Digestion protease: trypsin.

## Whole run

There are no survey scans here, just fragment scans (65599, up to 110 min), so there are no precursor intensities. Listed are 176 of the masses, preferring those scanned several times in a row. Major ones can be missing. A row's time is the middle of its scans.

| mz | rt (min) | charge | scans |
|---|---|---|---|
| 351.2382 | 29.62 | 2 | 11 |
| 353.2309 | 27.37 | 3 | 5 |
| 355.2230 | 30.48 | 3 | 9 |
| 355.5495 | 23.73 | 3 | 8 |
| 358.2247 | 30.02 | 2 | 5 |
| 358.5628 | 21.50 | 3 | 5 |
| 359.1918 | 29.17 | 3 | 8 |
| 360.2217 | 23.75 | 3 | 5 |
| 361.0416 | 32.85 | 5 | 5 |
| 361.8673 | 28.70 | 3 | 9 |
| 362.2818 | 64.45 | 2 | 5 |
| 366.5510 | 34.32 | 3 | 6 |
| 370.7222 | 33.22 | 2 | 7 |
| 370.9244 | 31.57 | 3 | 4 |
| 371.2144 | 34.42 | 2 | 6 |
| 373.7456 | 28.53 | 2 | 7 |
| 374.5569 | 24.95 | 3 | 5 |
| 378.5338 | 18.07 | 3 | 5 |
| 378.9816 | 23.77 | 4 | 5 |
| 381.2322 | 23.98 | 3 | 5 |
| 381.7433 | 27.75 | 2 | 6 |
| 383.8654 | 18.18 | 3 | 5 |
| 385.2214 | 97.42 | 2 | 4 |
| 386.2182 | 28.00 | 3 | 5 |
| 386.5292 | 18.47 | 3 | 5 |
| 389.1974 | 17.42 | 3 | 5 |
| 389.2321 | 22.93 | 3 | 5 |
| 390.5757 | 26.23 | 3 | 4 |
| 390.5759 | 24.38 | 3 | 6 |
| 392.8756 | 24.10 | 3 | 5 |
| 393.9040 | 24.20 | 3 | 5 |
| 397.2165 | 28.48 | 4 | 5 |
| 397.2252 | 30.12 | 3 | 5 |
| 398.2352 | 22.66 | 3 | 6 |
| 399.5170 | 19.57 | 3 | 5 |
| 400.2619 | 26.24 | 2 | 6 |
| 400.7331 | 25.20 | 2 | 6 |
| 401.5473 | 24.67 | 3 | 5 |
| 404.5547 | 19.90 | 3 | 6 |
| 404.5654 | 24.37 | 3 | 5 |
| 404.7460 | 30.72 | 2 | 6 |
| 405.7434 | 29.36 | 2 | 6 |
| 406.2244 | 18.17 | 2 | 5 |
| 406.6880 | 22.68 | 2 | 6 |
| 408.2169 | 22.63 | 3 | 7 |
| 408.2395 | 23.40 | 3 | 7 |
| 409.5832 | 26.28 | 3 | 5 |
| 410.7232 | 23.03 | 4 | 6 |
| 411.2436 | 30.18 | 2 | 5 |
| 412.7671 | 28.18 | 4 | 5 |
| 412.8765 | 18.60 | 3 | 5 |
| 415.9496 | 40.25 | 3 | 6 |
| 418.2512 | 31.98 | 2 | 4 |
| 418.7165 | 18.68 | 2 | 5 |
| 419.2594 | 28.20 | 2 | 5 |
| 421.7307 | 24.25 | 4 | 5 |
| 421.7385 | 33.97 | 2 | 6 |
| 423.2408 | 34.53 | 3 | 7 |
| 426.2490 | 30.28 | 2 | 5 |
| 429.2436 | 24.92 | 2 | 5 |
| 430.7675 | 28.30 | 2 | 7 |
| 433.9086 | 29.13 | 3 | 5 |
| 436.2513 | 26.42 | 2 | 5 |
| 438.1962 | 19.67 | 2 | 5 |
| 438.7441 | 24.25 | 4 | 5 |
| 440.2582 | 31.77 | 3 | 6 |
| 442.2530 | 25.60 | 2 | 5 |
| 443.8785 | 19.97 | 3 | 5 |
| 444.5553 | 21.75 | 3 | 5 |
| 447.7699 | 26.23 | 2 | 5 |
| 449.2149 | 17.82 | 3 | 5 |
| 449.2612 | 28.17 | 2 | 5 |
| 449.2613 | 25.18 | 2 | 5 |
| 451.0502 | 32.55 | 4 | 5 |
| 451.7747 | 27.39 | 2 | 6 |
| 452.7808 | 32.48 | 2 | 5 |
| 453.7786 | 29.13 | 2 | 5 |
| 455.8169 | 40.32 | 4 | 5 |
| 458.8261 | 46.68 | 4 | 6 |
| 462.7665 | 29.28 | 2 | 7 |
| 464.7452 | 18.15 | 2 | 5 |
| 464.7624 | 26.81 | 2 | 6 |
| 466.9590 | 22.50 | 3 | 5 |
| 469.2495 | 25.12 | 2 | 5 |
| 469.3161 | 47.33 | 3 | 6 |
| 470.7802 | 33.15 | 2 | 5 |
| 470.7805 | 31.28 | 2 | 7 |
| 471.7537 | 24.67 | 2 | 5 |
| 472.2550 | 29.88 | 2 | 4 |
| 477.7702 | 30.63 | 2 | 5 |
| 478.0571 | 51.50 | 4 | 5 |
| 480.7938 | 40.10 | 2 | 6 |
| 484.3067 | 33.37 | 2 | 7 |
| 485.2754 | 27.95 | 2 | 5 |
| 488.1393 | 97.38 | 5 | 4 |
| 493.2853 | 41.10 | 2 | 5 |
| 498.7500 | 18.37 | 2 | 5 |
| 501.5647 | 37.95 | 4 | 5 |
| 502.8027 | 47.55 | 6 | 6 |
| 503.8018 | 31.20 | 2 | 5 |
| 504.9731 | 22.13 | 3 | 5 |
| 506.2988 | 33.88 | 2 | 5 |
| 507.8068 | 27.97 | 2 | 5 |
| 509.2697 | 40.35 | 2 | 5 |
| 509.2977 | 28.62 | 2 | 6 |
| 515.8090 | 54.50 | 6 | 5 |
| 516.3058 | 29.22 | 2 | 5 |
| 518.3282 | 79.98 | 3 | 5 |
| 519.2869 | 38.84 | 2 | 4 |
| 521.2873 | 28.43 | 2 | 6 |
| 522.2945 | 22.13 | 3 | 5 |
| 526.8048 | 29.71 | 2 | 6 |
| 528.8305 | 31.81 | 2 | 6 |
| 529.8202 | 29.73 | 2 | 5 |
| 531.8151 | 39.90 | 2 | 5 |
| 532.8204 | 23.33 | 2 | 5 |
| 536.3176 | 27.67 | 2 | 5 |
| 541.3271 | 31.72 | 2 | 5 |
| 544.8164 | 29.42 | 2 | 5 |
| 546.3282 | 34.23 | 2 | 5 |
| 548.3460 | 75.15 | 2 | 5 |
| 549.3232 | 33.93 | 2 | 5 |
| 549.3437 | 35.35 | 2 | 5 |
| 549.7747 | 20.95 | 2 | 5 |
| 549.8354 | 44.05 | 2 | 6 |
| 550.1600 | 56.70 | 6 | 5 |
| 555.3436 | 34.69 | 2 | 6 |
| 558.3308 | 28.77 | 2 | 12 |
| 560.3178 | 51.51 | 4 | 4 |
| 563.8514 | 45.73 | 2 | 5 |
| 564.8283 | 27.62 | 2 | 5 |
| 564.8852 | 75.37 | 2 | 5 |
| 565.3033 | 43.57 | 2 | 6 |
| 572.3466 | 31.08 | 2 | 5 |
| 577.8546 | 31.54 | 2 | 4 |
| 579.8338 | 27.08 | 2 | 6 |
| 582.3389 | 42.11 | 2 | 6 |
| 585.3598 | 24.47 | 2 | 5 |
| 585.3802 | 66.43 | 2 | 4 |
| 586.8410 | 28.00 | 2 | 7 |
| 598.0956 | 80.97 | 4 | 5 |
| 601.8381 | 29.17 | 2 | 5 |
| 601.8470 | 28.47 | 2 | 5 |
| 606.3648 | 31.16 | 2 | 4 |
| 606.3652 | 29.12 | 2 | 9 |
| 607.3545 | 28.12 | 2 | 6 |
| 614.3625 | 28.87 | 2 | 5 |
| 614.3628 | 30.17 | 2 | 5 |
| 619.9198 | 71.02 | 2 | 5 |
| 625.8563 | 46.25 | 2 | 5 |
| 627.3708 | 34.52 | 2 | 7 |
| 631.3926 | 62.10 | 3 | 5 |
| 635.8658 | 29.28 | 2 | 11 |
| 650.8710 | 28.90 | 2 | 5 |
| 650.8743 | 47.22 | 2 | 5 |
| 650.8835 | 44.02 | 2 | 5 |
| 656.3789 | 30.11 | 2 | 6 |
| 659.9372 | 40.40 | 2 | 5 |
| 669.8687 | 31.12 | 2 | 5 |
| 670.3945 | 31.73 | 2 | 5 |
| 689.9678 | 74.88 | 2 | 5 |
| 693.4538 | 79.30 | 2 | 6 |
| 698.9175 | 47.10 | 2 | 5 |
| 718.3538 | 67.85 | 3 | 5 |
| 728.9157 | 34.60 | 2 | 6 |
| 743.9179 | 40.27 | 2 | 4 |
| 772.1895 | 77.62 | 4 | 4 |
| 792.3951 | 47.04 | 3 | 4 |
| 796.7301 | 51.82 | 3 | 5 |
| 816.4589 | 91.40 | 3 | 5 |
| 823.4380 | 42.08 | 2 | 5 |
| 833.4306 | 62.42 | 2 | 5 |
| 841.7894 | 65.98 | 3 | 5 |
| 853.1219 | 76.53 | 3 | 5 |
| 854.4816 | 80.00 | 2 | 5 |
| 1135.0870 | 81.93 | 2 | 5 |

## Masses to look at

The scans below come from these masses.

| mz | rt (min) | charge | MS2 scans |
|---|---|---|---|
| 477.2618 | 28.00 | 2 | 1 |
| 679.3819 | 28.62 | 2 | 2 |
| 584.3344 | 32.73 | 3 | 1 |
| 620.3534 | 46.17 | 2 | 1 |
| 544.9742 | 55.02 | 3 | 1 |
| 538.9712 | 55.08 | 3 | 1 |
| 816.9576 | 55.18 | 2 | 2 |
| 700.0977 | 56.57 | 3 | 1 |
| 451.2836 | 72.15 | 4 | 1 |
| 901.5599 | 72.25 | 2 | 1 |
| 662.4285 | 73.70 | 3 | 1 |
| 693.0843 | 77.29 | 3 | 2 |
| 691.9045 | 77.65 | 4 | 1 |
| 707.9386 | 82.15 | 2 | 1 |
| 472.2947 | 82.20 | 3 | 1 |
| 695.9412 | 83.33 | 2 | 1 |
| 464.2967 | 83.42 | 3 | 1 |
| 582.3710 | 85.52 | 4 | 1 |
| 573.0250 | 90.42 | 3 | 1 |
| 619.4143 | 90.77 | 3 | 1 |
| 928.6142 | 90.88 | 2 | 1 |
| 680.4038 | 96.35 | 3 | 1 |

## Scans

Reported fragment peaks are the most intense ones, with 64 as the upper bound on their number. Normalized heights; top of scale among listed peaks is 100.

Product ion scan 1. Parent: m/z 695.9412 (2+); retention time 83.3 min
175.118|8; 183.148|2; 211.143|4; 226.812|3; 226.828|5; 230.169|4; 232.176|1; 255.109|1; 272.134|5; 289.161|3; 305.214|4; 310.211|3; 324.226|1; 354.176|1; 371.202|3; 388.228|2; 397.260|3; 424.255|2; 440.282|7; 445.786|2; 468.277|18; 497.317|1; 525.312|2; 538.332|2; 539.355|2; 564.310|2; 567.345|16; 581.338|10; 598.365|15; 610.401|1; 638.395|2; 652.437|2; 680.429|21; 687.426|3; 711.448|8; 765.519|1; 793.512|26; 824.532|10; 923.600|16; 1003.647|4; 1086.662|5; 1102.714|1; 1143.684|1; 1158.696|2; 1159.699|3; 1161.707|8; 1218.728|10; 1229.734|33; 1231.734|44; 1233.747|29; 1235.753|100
Proposed peptides:
- [+304.2071]-YVILPLVNR | 99%
Identified fragments: y1 = 175.118; y2-NH3 = 272.134; y2 = 289.161; cleaved tag = 305.214; PLV internal = 310.211; ILP internal = 324.226; y3-NH3 = 371.202; y3 = 388.228; PLVN internal = 424.255; a1 = 440.282; b1 = 468.277; a2 = 539.355; b2 = 567.345; y5-NH3 = 581.338; y5 = 598.365; a3 = 652.437; b3 = 680.429; parent-NH3^2+ = 687.426; y6 = 711.448; a4 = 765.519; b4 = 793.512; y7 = 824.532; y8 = 923.600; b6 = 1003.647; b7 = 1102.714

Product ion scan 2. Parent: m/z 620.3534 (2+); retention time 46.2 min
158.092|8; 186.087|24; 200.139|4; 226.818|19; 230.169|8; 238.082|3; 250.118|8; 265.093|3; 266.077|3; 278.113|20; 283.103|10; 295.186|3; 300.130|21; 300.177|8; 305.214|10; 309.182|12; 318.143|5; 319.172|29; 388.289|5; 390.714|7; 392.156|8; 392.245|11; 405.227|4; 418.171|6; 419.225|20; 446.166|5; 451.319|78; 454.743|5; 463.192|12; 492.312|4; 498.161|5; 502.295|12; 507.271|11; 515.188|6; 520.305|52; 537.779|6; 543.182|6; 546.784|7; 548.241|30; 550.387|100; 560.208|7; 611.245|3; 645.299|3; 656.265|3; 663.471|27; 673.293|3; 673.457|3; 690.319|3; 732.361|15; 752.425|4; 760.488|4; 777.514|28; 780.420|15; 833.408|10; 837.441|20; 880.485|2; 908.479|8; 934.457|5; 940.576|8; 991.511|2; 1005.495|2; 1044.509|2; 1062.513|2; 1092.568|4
Proposed peptides:
- NANYNIVK[+304.2071] | 99%
Identified fragments: a2 = 158.092; b2 = 186.087; NY-CO internal = 250.118; NY internal = 278.113; b3-NH3 = 283.103; b3 = 300.130; cleaved tag = 305.214; NYN internal = 392.156; b4-NH3 = 446.166; y1 = 451.319; b4 = 463.192; y2 = 550.387; b5-NH3 = 560.208; y3 = 663.471; b6-NH3 = 673.293; b6 = 690.319; y4-NH3 = 760.488; y4 = 777.514; y5 = 940.576

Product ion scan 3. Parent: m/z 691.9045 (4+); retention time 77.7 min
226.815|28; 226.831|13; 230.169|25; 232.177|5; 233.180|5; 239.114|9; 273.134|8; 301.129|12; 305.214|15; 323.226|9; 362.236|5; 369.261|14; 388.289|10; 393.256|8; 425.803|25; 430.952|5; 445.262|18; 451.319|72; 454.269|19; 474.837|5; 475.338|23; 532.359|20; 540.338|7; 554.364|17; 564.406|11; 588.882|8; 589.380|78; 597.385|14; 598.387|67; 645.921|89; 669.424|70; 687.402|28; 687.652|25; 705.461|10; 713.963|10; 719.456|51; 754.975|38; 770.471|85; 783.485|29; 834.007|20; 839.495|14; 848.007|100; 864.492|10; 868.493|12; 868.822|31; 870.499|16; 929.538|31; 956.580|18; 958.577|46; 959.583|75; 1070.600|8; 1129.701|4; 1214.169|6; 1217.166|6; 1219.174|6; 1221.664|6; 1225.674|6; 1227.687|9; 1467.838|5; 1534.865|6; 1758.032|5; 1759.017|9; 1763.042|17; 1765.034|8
Proposed peptides:
- [+304.2071]-K[+304.2071]LVNNLFAGEYHTAFK[+304.2071] | 99%
Identified fragments: HT internal = 239.114; YH-CO internal = 273.134; YH internal = 301.129; cleaved tag = 305.214; b1^2+ = 369.261; b2^2+ = 425.803; y5-H2O^2+ = 445.262; y1 = 451.319; y5^2+ = 454.269; b3^2+ = 475.338; b4^2+ = 532.359; b5^2+ = 589.380; y2 = 598.387; b6^2+ = 645.921; y3 = 669.424; parent-H2O^4+ = 687.402; parent-NH3^4+ = 687.652; b7^2+ = 719.456; b8^2+ = 754.975; y4 = 770.471; b9^2+ = 783.485; b10-NH3^2+ = 839.495; b10^2+ = 848.007; b11^2+ = 929.538; y6 = 1070.600

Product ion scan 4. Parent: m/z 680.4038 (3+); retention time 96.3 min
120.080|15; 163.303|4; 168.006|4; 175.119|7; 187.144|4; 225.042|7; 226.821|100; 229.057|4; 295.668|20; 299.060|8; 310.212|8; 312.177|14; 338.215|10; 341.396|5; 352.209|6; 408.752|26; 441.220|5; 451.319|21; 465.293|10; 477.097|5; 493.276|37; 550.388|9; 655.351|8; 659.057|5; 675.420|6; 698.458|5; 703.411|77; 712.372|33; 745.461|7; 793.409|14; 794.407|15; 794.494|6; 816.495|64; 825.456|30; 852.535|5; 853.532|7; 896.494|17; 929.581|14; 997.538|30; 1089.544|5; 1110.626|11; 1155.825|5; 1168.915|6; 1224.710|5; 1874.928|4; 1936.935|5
Proposed peptides:
- [+304.2071]-GMPILLLTALGTIEHR | 99%
Identified fragments: y1 = 175.119; y2 = 312.177; y3 = 441.220; b2 = 493.276; y5 = 655.351; a4 = 675.420; b4 = 703.411; y6 = 712.372; b5 = 816.495; y7 = 825.456; y8 = 896.494; b6 = 929.581; y9 = 997.538; y10 = 1110.626

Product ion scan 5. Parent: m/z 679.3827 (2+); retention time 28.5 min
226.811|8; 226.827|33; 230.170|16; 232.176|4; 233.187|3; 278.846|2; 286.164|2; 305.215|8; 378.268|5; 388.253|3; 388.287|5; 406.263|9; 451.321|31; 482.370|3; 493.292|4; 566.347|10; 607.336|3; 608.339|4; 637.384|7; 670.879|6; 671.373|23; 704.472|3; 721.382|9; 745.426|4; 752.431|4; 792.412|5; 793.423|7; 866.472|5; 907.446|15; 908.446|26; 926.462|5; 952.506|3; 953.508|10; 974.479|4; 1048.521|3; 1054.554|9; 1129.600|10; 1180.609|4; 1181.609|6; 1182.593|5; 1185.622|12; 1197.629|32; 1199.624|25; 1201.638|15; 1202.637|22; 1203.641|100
Proposed peptides:
- [+304.2071]-TSNNADK[+304.2071] | 99%
Identified fragments: cleaved tag = 305.215; a1 = 378.268; b1 = 406.263; y1 = 451.321; b2 = 493.292; y2 = 566.347; b3 = 607.336; y3 = 637.384; b4 = 721.382; b5 = 792.412; b6 = 907.446; y6 = 952.506

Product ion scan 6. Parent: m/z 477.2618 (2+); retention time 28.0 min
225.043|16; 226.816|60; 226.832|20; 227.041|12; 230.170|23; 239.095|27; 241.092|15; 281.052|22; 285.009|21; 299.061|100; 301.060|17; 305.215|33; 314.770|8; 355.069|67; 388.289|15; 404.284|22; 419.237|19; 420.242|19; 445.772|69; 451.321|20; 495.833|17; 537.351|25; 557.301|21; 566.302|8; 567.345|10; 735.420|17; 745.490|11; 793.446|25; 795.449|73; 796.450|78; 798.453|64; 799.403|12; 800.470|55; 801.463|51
Proposed peptides: unknown

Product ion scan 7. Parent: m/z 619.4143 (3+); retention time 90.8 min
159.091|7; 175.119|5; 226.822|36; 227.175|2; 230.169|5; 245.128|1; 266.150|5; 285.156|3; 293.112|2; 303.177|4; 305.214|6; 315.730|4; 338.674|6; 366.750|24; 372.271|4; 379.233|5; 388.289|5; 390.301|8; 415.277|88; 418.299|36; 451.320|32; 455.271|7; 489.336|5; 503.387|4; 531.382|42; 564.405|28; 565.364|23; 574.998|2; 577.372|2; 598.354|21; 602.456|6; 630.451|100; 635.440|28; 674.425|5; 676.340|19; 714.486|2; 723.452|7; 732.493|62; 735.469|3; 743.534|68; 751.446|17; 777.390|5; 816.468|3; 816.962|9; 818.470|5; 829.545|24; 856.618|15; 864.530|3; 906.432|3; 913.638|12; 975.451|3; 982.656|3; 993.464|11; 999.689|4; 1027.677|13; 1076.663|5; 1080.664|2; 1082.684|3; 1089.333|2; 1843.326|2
Proposed peptides:
- [+304.2071]-LLVILGNPPALK[+304.2071] | 99%
Identified fragments: IL internal = 227.175; PPA internal = 266.150; LGN internal = 285.156; cleaved tag = 305.214; y4^2+ = 366.750; PPAL internal = 379.233; a1 = 390.301; y5^2+ = 415.277; b1 = 418.299; y1 = 451.320; a2 = 503.387; b2 = 531.382; y2 = 564.405; a3 = 602.456; b3 = 630.451; y3 = 635.440; y4-H2O = 714.486; y4 = 732.493; b4 = 743.534; y5 = 829.545; b5 = 856.618; b6 = 913.638; a7 = 999.689; b7 = 1027.677

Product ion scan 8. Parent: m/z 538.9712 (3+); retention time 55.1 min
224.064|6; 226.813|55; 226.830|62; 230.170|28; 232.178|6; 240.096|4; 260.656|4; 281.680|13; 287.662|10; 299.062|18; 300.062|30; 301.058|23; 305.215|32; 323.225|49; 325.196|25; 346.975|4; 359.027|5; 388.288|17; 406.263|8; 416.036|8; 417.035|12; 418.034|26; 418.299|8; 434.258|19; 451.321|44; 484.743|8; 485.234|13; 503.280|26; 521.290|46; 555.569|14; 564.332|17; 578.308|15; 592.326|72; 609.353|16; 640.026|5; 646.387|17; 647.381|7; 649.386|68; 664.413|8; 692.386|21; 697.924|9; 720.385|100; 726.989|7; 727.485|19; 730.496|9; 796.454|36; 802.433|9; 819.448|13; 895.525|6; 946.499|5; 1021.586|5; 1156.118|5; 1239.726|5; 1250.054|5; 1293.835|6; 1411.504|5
Proposed peptides:
- [+304.2071]-ESAQVFD[-18.0106]TK[+304.2071] | 45%
- [+304.2071]-ESAQVFDT[-18.0106]K[+304.2071] | 45%
The peaks do not settle the modification site.
Identified fragments, assuming the first: cleaved tag = 305.215; y3^2+ = 325.196; a1 = 406.263; b1 = 434.258; y1 = 451.321; b2-H2O = 503.280; b2 = 521.290; a3 = 564.332; b3 = 592.326; y3 = 649.386; a4 = 692.386; b4 = 720.385; y4 = 796.454; b5-NH3 = 802.433; b5 = 819.448; y5 = 895.525

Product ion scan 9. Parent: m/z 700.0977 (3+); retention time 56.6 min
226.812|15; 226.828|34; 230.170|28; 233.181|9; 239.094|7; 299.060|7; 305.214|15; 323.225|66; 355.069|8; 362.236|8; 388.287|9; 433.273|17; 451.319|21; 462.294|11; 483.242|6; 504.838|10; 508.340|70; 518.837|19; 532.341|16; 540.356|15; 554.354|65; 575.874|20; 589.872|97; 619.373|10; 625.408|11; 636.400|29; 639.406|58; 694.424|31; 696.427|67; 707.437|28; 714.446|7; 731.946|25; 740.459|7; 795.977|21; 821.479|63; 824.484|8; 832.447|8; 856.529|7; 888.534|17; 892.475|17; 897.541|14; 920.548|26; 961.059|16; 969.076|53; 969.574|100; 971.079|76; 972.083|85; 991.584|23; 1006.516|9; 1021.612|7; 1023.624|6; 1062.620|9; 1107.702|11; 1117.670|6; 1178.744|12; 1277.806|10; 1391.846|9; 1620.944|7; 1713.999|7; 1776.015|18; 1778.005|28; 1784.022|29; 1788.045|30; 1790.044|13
Proposed peptides:
- [+304.2071]-DLIAK[+304.2071]QNAANK[+304.2071] | 50%
Identified fragments: cleaved tag = 305.214; y1 = 451.319; y3-NH3 = 619.373; y3 = 636.400; b6^2+ = 639.406; parent-NH3^3+ = 694.424; b7^2+ = 696.427; y4 = 707.437; b8^2+ = 731.946; y5 = 821.479; b10^2+ = 824.484; b6 = 1277.806; b7 = 1391.846

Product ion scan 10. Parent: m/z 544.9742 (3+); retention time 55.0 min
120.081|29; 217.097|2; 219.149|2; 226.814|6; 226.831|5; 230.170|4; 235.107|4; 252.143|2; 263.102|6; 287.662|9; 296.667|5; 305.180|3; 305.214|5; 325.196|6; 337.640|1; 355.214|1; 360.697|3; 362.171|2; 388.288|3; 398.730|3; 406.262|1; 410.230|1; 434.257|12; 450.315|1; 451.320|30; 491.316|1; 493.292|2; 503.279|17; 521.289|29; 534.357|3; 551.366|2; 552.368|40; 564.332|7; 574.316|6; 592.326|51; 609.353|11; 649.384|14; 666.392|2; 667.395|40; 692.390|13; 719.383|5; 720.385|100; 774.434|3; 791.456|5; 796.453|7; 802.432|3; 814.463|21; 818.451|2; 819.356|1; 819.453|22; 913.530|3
Proposed peptides:
- [+304.2071]-ESAQVFDTK[+304.2071] | 99%
Identified fragments: imm. F = 120.081; FD-CO internal = 235.107; FD internal = 263.102; cleaved tag = 305.214; y3-H2O^2+ = 325.196; VFD internal = 362.171; y4-H2O^2+ = 398.730; a1 = 406.262; b1 = 434.257; y1 = 451.320; a2 = 493.292; b2-H2O = 503.279; b2 = 521.289; y2-H2O = 534.357; y2 = 552.368; a3 = 564.332; b3-H2O = 574.316; b3 = 592.326; y3-H2O = 649.384; y3 = 667.395; a4 = 692.390; b4 = 720.385; a5 = 791.456; y4-H2O = 796.453; b5-NH3 = 802.432; y4 = 814.463; b5 = 819.453; y5 = 913.530

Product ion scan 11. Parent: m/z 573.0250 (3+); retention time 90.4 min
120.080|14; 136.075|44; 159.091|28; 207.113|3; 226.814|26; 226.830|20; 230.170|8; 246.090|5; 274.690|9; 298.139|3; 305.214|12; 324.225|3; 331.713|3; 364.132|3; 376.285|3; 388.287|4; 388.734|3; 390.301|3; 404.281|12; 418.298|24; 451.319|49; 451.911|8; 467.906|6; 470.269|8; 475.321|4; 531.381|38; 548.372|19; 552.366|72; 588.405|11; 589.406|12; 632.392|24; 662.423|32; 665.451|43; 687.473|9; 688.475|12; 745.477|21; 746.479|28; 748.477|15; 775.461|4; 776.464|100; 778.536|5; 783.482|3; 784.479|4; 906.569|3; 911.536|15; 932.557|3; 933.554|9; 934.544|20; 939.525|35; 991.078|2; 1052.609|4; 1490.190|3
Proposed peptides:
- [+304.2071]-LLMNYLLTK[+304.2071] | 99%
Identified fragments: imm. Y = 136.075; MN internal = 246.090; cleaved tag = 305.214; y3-H2O^2+ = 324.225; a1 = 390.301; b1 = 418.298; y1 = 451.319; b2 = 531.381; y2 = 552.366; b3 = 662.423; y3 = 665.451; b4 = 776.464; y4 = 778.536; a5 = 911.536; b5 = 939.525; b6 = 1052.609

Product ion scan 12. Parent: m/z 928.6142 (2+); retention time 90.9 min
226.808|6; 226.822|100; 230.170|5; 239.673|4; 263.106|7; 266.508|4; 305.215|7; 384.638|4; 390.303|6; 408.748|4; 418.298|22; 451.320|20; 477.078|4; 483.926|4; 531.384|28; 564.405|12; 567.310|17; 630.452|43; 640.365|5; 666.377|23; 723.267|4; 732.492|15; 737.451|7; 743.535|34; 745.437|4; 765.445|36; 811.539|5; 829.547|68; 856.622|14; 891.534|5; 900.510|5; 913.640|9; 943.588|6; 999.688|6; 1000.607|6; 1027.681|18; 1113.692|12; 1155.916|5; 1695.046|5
The same neutral mass as scan 7, at another charge and at about the same time. The peaks in common include that scan's b4, b5, b6, b7, y1, y2, y4 and y5.
Proposed peptides:
- [+304.2071]-LLVILGNPPALK[+304.2071] | 99%
Identified fragments: cleaved tag = 305.215; a1 = 390.303; b1 = 418.298; y1 = 451.320; b2 = 531.384; y2 = 564.405; b3 = 630.452; y4 = 732.492; b4 = 743.535; y5 = 829.547; b5 = 856.622; b6 = 913.640; y6 = 943.588; a7 = 999.688; y7 = 1000.607; b7 = 1027.681; y8 = 1113.692

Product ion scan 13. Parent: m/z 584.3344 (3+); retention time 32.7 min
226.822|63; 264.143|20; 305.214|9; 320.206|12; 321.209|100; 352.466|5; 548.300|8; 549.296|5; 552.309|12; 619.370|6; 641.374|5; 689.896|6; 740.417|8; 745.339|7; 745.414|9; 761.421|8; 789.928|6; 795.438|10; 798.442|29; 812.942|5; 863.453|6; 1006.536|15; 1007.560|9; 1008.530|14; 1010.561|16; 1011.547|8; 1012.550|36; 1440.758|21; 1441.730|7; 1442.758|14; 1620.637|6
Proposed peptides: no reliable match

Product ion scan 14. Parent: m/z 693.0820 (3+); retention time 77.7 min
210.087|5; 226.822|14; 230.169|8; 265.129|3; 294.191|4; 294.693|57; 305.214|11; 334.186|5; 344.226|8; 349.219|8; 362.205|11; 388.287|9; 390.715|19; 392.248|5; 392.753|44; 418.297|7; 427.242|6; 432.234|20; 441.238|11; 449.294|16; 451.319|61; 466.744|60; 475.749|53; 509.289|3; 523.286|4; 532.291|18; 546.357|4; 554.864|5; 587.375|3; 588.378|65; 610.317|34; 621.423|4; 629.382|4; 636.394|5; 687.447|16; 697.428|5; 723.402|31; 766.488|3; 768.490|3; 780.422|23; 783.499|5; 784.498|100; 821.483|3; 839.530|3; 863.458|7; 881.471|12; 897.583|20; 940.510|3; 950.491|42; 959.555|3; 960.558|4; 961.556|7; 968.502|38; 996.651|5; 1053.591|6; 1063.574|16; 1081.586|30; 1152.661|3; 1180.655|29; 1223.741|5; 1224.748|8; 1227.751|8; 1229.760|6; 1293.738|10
Proposed peptides:
- [+304.2071]-SSMLGTSLVLPVHK[+304.2071] | 99%
Identified fragments: y2^2+ = 294.693; cleaved tag = 305.214; PVH internal = 334.186; y3^2+ = 344.226; b1 = 392.248; y4^2+ = 392.753; y5^2+ = 449.294; y1 = 451.319; y2 = 588.378; b3 = 610.317; y3 = 687.447; b4 = 723.402; y4-H2O = 766.488; b5 = 780.422; y4 = 784.498; b6-H2O = 863.458; b6 = 881.471; y5 = 897.583; a7 = 940.510; b7-H2O = 950.491; b7 = 968.502; y6 = 996.651; a8 = 1053.591; b8-H2O = 1063.574; b8 = 1081.586; a9 = 1152.661; b9 = 1180.655; b10 = 1293.738
Probably co-isolated: [+304.2071]-LQAFGLK[+304.2071] (2+), giving b2 = 546.357; y3 = 621.423; y4 = 768.490; b5 = 821.483; y5 = 839.530

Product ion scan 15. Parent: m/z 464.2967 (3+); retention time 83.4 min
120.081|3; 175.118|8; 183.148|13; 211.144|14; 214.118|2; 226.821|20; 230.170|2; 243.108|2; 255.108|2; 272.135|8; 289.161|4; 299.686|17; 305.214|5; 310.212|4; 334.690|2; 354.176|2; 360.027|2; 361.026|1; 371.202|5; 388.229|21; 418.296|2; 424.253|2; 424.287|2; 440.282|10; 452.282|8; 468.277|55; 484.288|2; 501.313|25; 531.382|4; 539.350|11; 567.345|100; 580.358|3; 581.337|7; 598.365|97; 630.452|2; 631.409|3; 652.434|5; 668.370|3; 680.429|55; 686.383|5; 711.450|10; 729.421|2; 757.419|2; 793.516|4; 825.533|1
The same neutral mass as scan 1, in a different charge state and at about the same time. Recurring here: scan 1's b2, b3, b4, y1, y2, y3, y5 and y6.
Proposed peptides:
- [+304.2071]-YVILPLVNR | 99%
Identified fragments: y1 = 175.118; LP-CO internal = 183.148; LP internal = 211.144; VN internal = 214.118; y2-NH3 = 272.135; y2 = 289.161; y5^2+ = 299.686; cleaved tag = 305.214; PLV internal = 310.212; y3-NH3 = 371.202; y3 = 388.229; PLVN internal = 424.253; a1 = 440.282; b1 = 468.277; y4-NH3 = 484.288; y4 = 501.313; a2 = 539.350; b2 = 567.345; y5-NH3 = 581.337; y5 = 598.365; a3 = 652.434; b3 = 680.429; y6 = 711.450; b4 = 793.516

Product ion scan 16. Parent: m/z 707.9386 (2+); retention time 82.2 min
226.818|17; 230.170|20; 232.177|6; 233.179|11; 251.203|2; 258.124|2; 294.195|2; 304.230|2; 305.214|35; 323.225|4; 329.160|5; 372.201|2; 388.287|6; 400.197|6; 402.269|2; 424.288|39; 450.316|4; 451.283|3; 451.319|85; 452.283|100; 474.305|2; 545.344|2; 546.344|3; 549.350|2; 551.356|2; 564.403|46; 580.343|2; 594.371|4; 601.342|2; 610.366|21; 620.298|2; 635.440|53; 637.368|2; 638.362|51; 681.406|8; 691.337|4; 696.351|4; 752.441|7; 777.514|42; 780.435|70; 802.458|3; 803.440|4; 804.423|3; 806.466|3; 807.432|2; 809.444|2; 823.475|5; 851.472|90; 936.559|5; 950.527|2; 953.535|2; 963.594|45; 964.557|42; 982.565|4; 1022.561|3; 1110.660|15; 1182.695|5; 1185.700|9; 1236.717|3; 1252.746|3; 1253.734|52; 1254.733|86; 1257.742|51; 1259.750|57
Proposed peptides:
- [+304.2071]-FWAAAIK[+304.2071] | 90%
Identified fragments: WA internal = 258.124; cleaved tag = 305.214; WAA internal = 329.160; WAAA internal = 400.197; a1 = 424.288; y1 = 451.319; b1 = 452.283; y2 = 564.403; a2 = 610.366; y3 = 635.440; b2 = 638.362; a3 = 681.406; a4 = 752.441; y5 = 777.514; b4 = 780.435; a5 = 823.475; b5 = 851.472; a6 = 936.559; y6 = 963.594; b6 = 964.557

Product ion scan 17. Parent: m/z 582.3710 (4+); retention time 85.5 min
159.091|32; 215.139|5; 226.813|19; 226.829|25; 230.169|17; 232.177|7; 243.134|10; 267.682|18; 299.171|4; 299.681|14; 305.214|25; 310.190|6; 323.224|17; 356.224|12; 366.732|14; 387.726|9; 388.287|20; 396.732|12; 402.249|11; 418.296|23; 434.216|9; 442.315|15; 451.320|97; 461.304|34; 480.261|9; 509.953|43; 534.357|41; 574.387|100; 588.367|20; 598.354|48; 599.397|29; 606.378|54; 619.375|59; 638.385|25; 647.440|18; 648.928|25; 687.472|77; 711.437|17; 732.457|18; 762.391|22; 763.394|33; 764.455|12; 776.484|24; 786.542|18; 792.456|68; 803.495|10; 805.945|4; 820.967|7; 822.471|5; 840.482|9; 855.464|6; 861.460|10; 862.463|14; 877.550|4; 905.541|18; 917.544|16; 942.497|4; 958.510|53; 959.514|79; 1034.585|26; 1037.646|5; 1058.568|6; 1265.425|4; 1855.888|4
Proposed peptides:
- [+304.2071]-SGAVLANIVNSIK[+304.2071]K[+304.2071] | 99%
Identified fragments: cleaved tag = 305.214; y2^2+ = 442.315; y1 = 451.320; y5^2+ = 599.397; b4 = 619.375; y6^2+ = 648.928; b5 = 732.457; b6 = 803.495; b7 = 917.544
Probably co-isolated: [+304.2071]-GVLIVPVNTLMQR (3+), giving y3 = 434.216; b2 = 461.304; b3 = 574.387; b4 = 687.472; y6 = 762.391; b5 = 786.542; y7 = 861.460; y8 = 958.510

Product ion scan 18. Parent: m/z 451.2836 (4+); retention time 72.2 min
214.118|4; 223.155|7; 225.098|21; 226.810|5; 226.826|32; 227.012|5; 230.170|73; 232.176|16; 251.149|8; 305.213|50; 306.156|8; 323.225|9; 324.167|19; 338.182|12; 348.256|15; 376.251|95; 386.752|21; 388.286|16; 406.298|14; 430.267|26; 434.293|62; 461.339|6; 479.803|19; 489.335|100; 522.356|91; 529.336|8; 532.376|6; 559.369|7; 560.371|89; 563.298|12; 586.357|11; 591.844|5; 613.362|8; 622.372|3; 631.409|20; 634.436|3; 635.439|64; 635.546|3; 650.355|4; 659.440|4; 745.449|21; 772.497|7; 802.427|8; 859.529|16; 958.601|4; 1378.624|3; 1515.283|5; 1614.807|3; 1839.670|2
Proposed peptides:
- [+304.2071]-ALAANVVSHLAK[+304.2071] | 99%
Identified fragments: NV internal = 214.118; HL-CO internal = 223.155; SH internal = 225.098; HL internal = 251.149; cleaved tag = 305.213; VSH-H2O internal = 306.156; VSH internal = 324.167; SHL internal = 338.182; a1 = 348.256; b1 = 376.251; y4^2+ = 386.752; y5^2+ = 430.267; y1-NH3 = 434.293; a2 = 461.339; y6^2+ = 479.803; b2 = 489.335; y2 = 522.356; y7^2+ = 529.336; a3 = 532.376; b3 = 560.371; y8^2+ = 586.357; y9-NH3^2+ = 613.362; b4 = 631.409; y3 = 635.439; b5 = 745.449; y4 = 772.497; y5 = 859.529; y6 = 958.601

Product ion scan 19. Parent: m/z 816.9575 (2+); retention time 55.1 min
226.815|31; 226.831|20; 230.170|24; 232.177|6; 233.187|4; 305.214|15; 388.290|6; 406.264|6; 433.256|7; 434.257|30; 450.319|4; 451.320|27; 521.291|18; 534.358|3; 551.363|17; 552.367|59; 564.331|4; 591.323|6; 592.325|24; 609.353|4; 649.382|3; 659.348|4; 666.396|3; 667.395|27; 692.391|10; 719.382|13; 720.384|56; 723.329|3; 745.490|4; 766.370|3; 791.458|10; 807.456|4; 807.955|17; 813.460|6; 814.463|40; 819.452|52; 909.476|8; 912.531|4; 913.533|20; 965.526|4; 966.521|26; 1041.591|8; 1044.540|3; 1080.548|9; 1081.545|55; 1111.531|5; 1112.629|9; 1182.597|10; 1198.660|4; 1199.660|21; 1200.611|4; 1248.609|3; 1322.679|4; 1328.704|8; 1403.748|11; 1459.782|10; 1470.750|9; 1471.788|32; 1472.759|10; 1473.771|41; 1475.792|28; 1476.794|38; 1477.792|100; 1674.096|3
The same neutral mass as scan 10, at another charge and at about the same time. Shared peaks include scan 10's b3, b4, b5, y1, y2, y3, y4 and y5.
Proposed peptides:
- [+304.2071]-ESAQVFDTK[+304.2071] | 99%
Identified fragments: cleaved tag = 305.214; a1 = 406.264; b1 = 434.257; y1 = 451.320; b2 = 521.291; y2-H2O = 534.358; y2 = 552.367; a3 = 564.331; y8-H2O^2+ = 591.323; b3 = 592.325; y3-H2O = 649.382; y3 = 667.395; a4 = 692.391; b4 = 720.384; a5 = 791.458; parent-H2O^2+ = 807.955; y4 = 814.463; b5 = 819.452; y5 = 913.533; b6 = 966.521; y6 = 1041.591; b7 = 1081.545; y7 = 1112.629; b8 = 1182.597; y8 = 1199.660

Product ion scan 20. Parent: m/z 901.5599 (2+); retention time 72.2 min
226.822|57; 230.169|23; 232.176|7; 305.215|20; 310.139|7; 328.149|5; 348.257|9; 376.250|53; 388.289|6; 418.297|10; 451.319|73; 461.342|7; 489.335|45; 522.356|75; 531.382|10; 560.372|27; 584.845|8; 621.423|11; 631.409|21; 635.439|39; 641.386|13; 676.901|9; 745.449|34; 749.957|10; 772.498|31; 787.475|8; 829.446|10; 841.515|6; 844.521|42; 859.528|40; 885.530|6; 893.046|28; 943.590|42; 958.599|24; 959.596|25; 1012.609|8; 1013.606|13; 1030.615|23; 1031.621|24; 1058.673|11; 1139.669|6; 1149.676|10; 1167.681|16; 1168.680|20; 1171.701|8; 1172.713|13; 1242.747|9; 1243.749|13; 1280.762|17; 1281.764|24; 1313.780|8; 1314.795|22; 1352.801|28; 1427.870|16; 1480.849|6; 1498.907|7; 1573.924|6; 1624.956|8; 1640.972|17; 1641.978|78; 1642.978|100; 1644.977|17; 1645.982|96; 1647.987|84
Same neutral mass as scan 18, at another charge and at about the same time. Recurring here: scan 18's b3, b4, b5, y2, y3, y4, y5 and y6.
Proposed peptides:
- [+304.2071]-ALAANVVSHLAK[+304.2071] | 99%
Identified fragments: cleaved tag = 305.215; a1 = 348.257; b1 = 376.250; y1 = 451.319; a2 = 461.342; b2 = 489.335; y2 = 522.356; b3 = 560.372; b4 = 631.409; y3 = 635.439; b5 = 745.449; y4 = 772.498; y5-H2O = 841.515; b6 = 844.521; y5 = 859.528; parent-NH3^2+ = 893.046; b7 = 943.590; y6 = 958.599; y6 13C = 959.596; b8-H2O = 1012.609; b8 = 1030.615; b8 13C = 1031.621; b9-H2O = 1149.676; b9 = 1167.681; b9 13C = 1168.680; y8 = 1171.701; y9 = 1242.747; y9 13C = 1243.749; b10 = 1280.762; b10 13C = 1281.764; y10 = 1313.780

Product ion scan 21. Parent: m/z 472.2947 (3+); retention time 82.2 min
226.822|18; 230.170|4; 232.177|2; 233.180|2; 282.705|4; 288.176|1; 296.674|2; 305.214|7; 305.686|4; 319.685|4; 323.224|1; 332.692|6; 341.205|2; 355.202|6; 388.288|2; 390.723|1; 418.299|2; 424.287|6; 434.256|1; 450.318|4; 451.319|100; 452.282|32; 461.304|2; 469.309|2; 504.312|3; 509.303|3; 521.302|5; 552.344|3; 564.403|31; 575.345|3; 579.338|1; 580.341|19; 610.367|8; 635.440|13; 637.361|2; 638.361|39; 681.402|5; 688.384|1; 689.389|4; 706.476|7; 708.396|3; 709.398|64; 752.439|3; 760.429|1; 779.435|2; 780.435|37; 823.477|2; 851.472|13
Same neutral mass as scan 16, at another charge and at about the same time. Shared peaks include that scan's b1, b2, b4, b5, y1, y2 and y3.
Proposed peptides:
- [+304.2071]-FWAAAIK[+304.2071] | 99%
Identified fragments: y2^2+ = 282.705; cleaved tag = 305.214; a1 = 424.287; y1 = 451.319; b1 = 452.282; y2 = 564.403; a2 = 610.367; y3 = 635.440; b2 = 638.361; a3 = 681.402; y4 = 706.476; b3 = 709.398; a4 = 752.439; b4 = 780.435; a5 = 823.477; b5 = 851.472

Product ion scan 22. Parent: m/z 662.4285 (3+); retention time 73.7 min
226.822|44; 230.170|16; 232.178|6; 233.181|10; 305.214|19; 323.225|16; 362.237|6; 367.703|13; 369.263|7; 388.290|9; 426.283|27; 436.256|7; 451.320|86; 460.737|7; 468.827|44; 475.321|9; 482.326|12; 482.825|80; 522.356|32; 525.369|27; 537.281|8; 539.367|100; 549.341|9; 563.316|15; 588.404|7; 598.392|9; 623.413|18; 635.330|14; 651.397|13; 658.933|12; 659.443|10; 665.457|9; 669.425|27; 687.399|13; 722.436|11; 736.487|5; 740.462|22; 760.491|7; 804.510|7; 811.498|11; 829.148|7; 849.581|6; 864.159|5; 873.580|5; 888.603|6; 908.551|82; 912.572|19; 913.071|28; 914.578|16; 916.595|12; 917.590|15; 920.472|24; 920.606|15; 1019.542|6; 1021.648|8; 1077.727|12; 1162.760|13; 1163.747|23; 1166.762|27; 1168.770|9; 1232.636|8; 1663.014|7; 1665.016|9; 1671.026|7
Proposed peptides:
- [+304.2071]-K[+304.2071]NLLPAAFAK[+304.2071] | 99%
Identified fragments: cleaved tag = 305.214; b1^2+ = 369.263; b2^2+ = 426.283; y1 = 451.320; b3^2+ = 482.825; y2 = 522.356; b4^2+ = 539.367; b6^2+ = 623.413; b7^2+ = 658.933; y3 = 669.425; y4 = 740.462; y5 = 811.498; y6 = 908.551; b4 = 1077.727

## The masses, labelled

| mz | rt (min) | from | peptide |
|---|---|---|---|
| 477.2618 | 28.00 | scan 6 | unassigned |
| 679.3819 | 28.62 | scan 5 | [+304.2071]-TSNNADK[+304.2071] |
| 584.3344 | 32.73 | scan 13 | unassigned |
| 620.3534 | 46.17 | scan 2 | NANYNIVK[+304.2071] |
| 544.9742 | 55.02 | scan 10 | [+304.2071]-ESAQVFDTK[+304.2071] |
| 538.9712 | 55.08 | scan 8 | [+304.2071]-ESAQVFD[-18.0106]TK[+304.2071] (site uncertain) |
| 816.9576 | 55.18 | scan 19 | [+304.2071]-ESAQVFDTK[+304.2071] |
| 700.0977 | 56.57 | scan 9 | [+304.2071]-DLIAK[+304.2071]QNAANK[+304.2071] (uncertain) |
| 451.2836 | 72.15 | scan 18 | [+304.2071]-ALAANVVSHLAK[+304.2071] |
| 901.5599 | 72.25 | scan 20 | [+304.2071]-ALAANVVSHLAK[+304.2071] |
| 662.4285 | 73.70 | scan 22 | [+304.2071]-K[+304.2071]NLLPAAFAK[+304.2071] |
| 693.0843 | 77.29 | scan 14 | [+304.2071]-SSMLGTSLVLPVHK[+304.2071] |
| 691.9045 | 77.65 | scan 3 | [+304.2071]-K[+304.2071]LVNNLFAGEYHTAFK[+304.2071] |
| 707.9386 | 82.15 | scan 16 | [+304.2071]-FWAAAIK[+304.2071] |
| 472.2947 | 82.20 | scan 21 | [+304.2071]-FWAAAIK[+304.2071] |
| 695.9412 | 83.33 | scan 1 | [+304.2071]-YVILPLVNR |
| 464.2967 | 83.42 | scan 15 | [+304.2071]-YVILPLVNR |
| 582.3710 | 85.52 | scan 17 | [+304.2071]-SGAVLANIVNSIK[+304.2071]K[+304.2071] |
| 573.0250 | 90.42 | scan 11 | [+304.2071]-LLMNYLLTK[+304.2071] |
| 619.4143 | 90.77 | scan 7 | [+304.2071]-LLVILGNPPALK[+304.2071] |
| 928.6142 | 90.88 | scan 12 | [+304.2071]-LLVILGNPPALK[+304.2071] |
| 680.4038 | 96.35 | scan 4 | [+304.2071]-GMPILLLTALGTIEHR |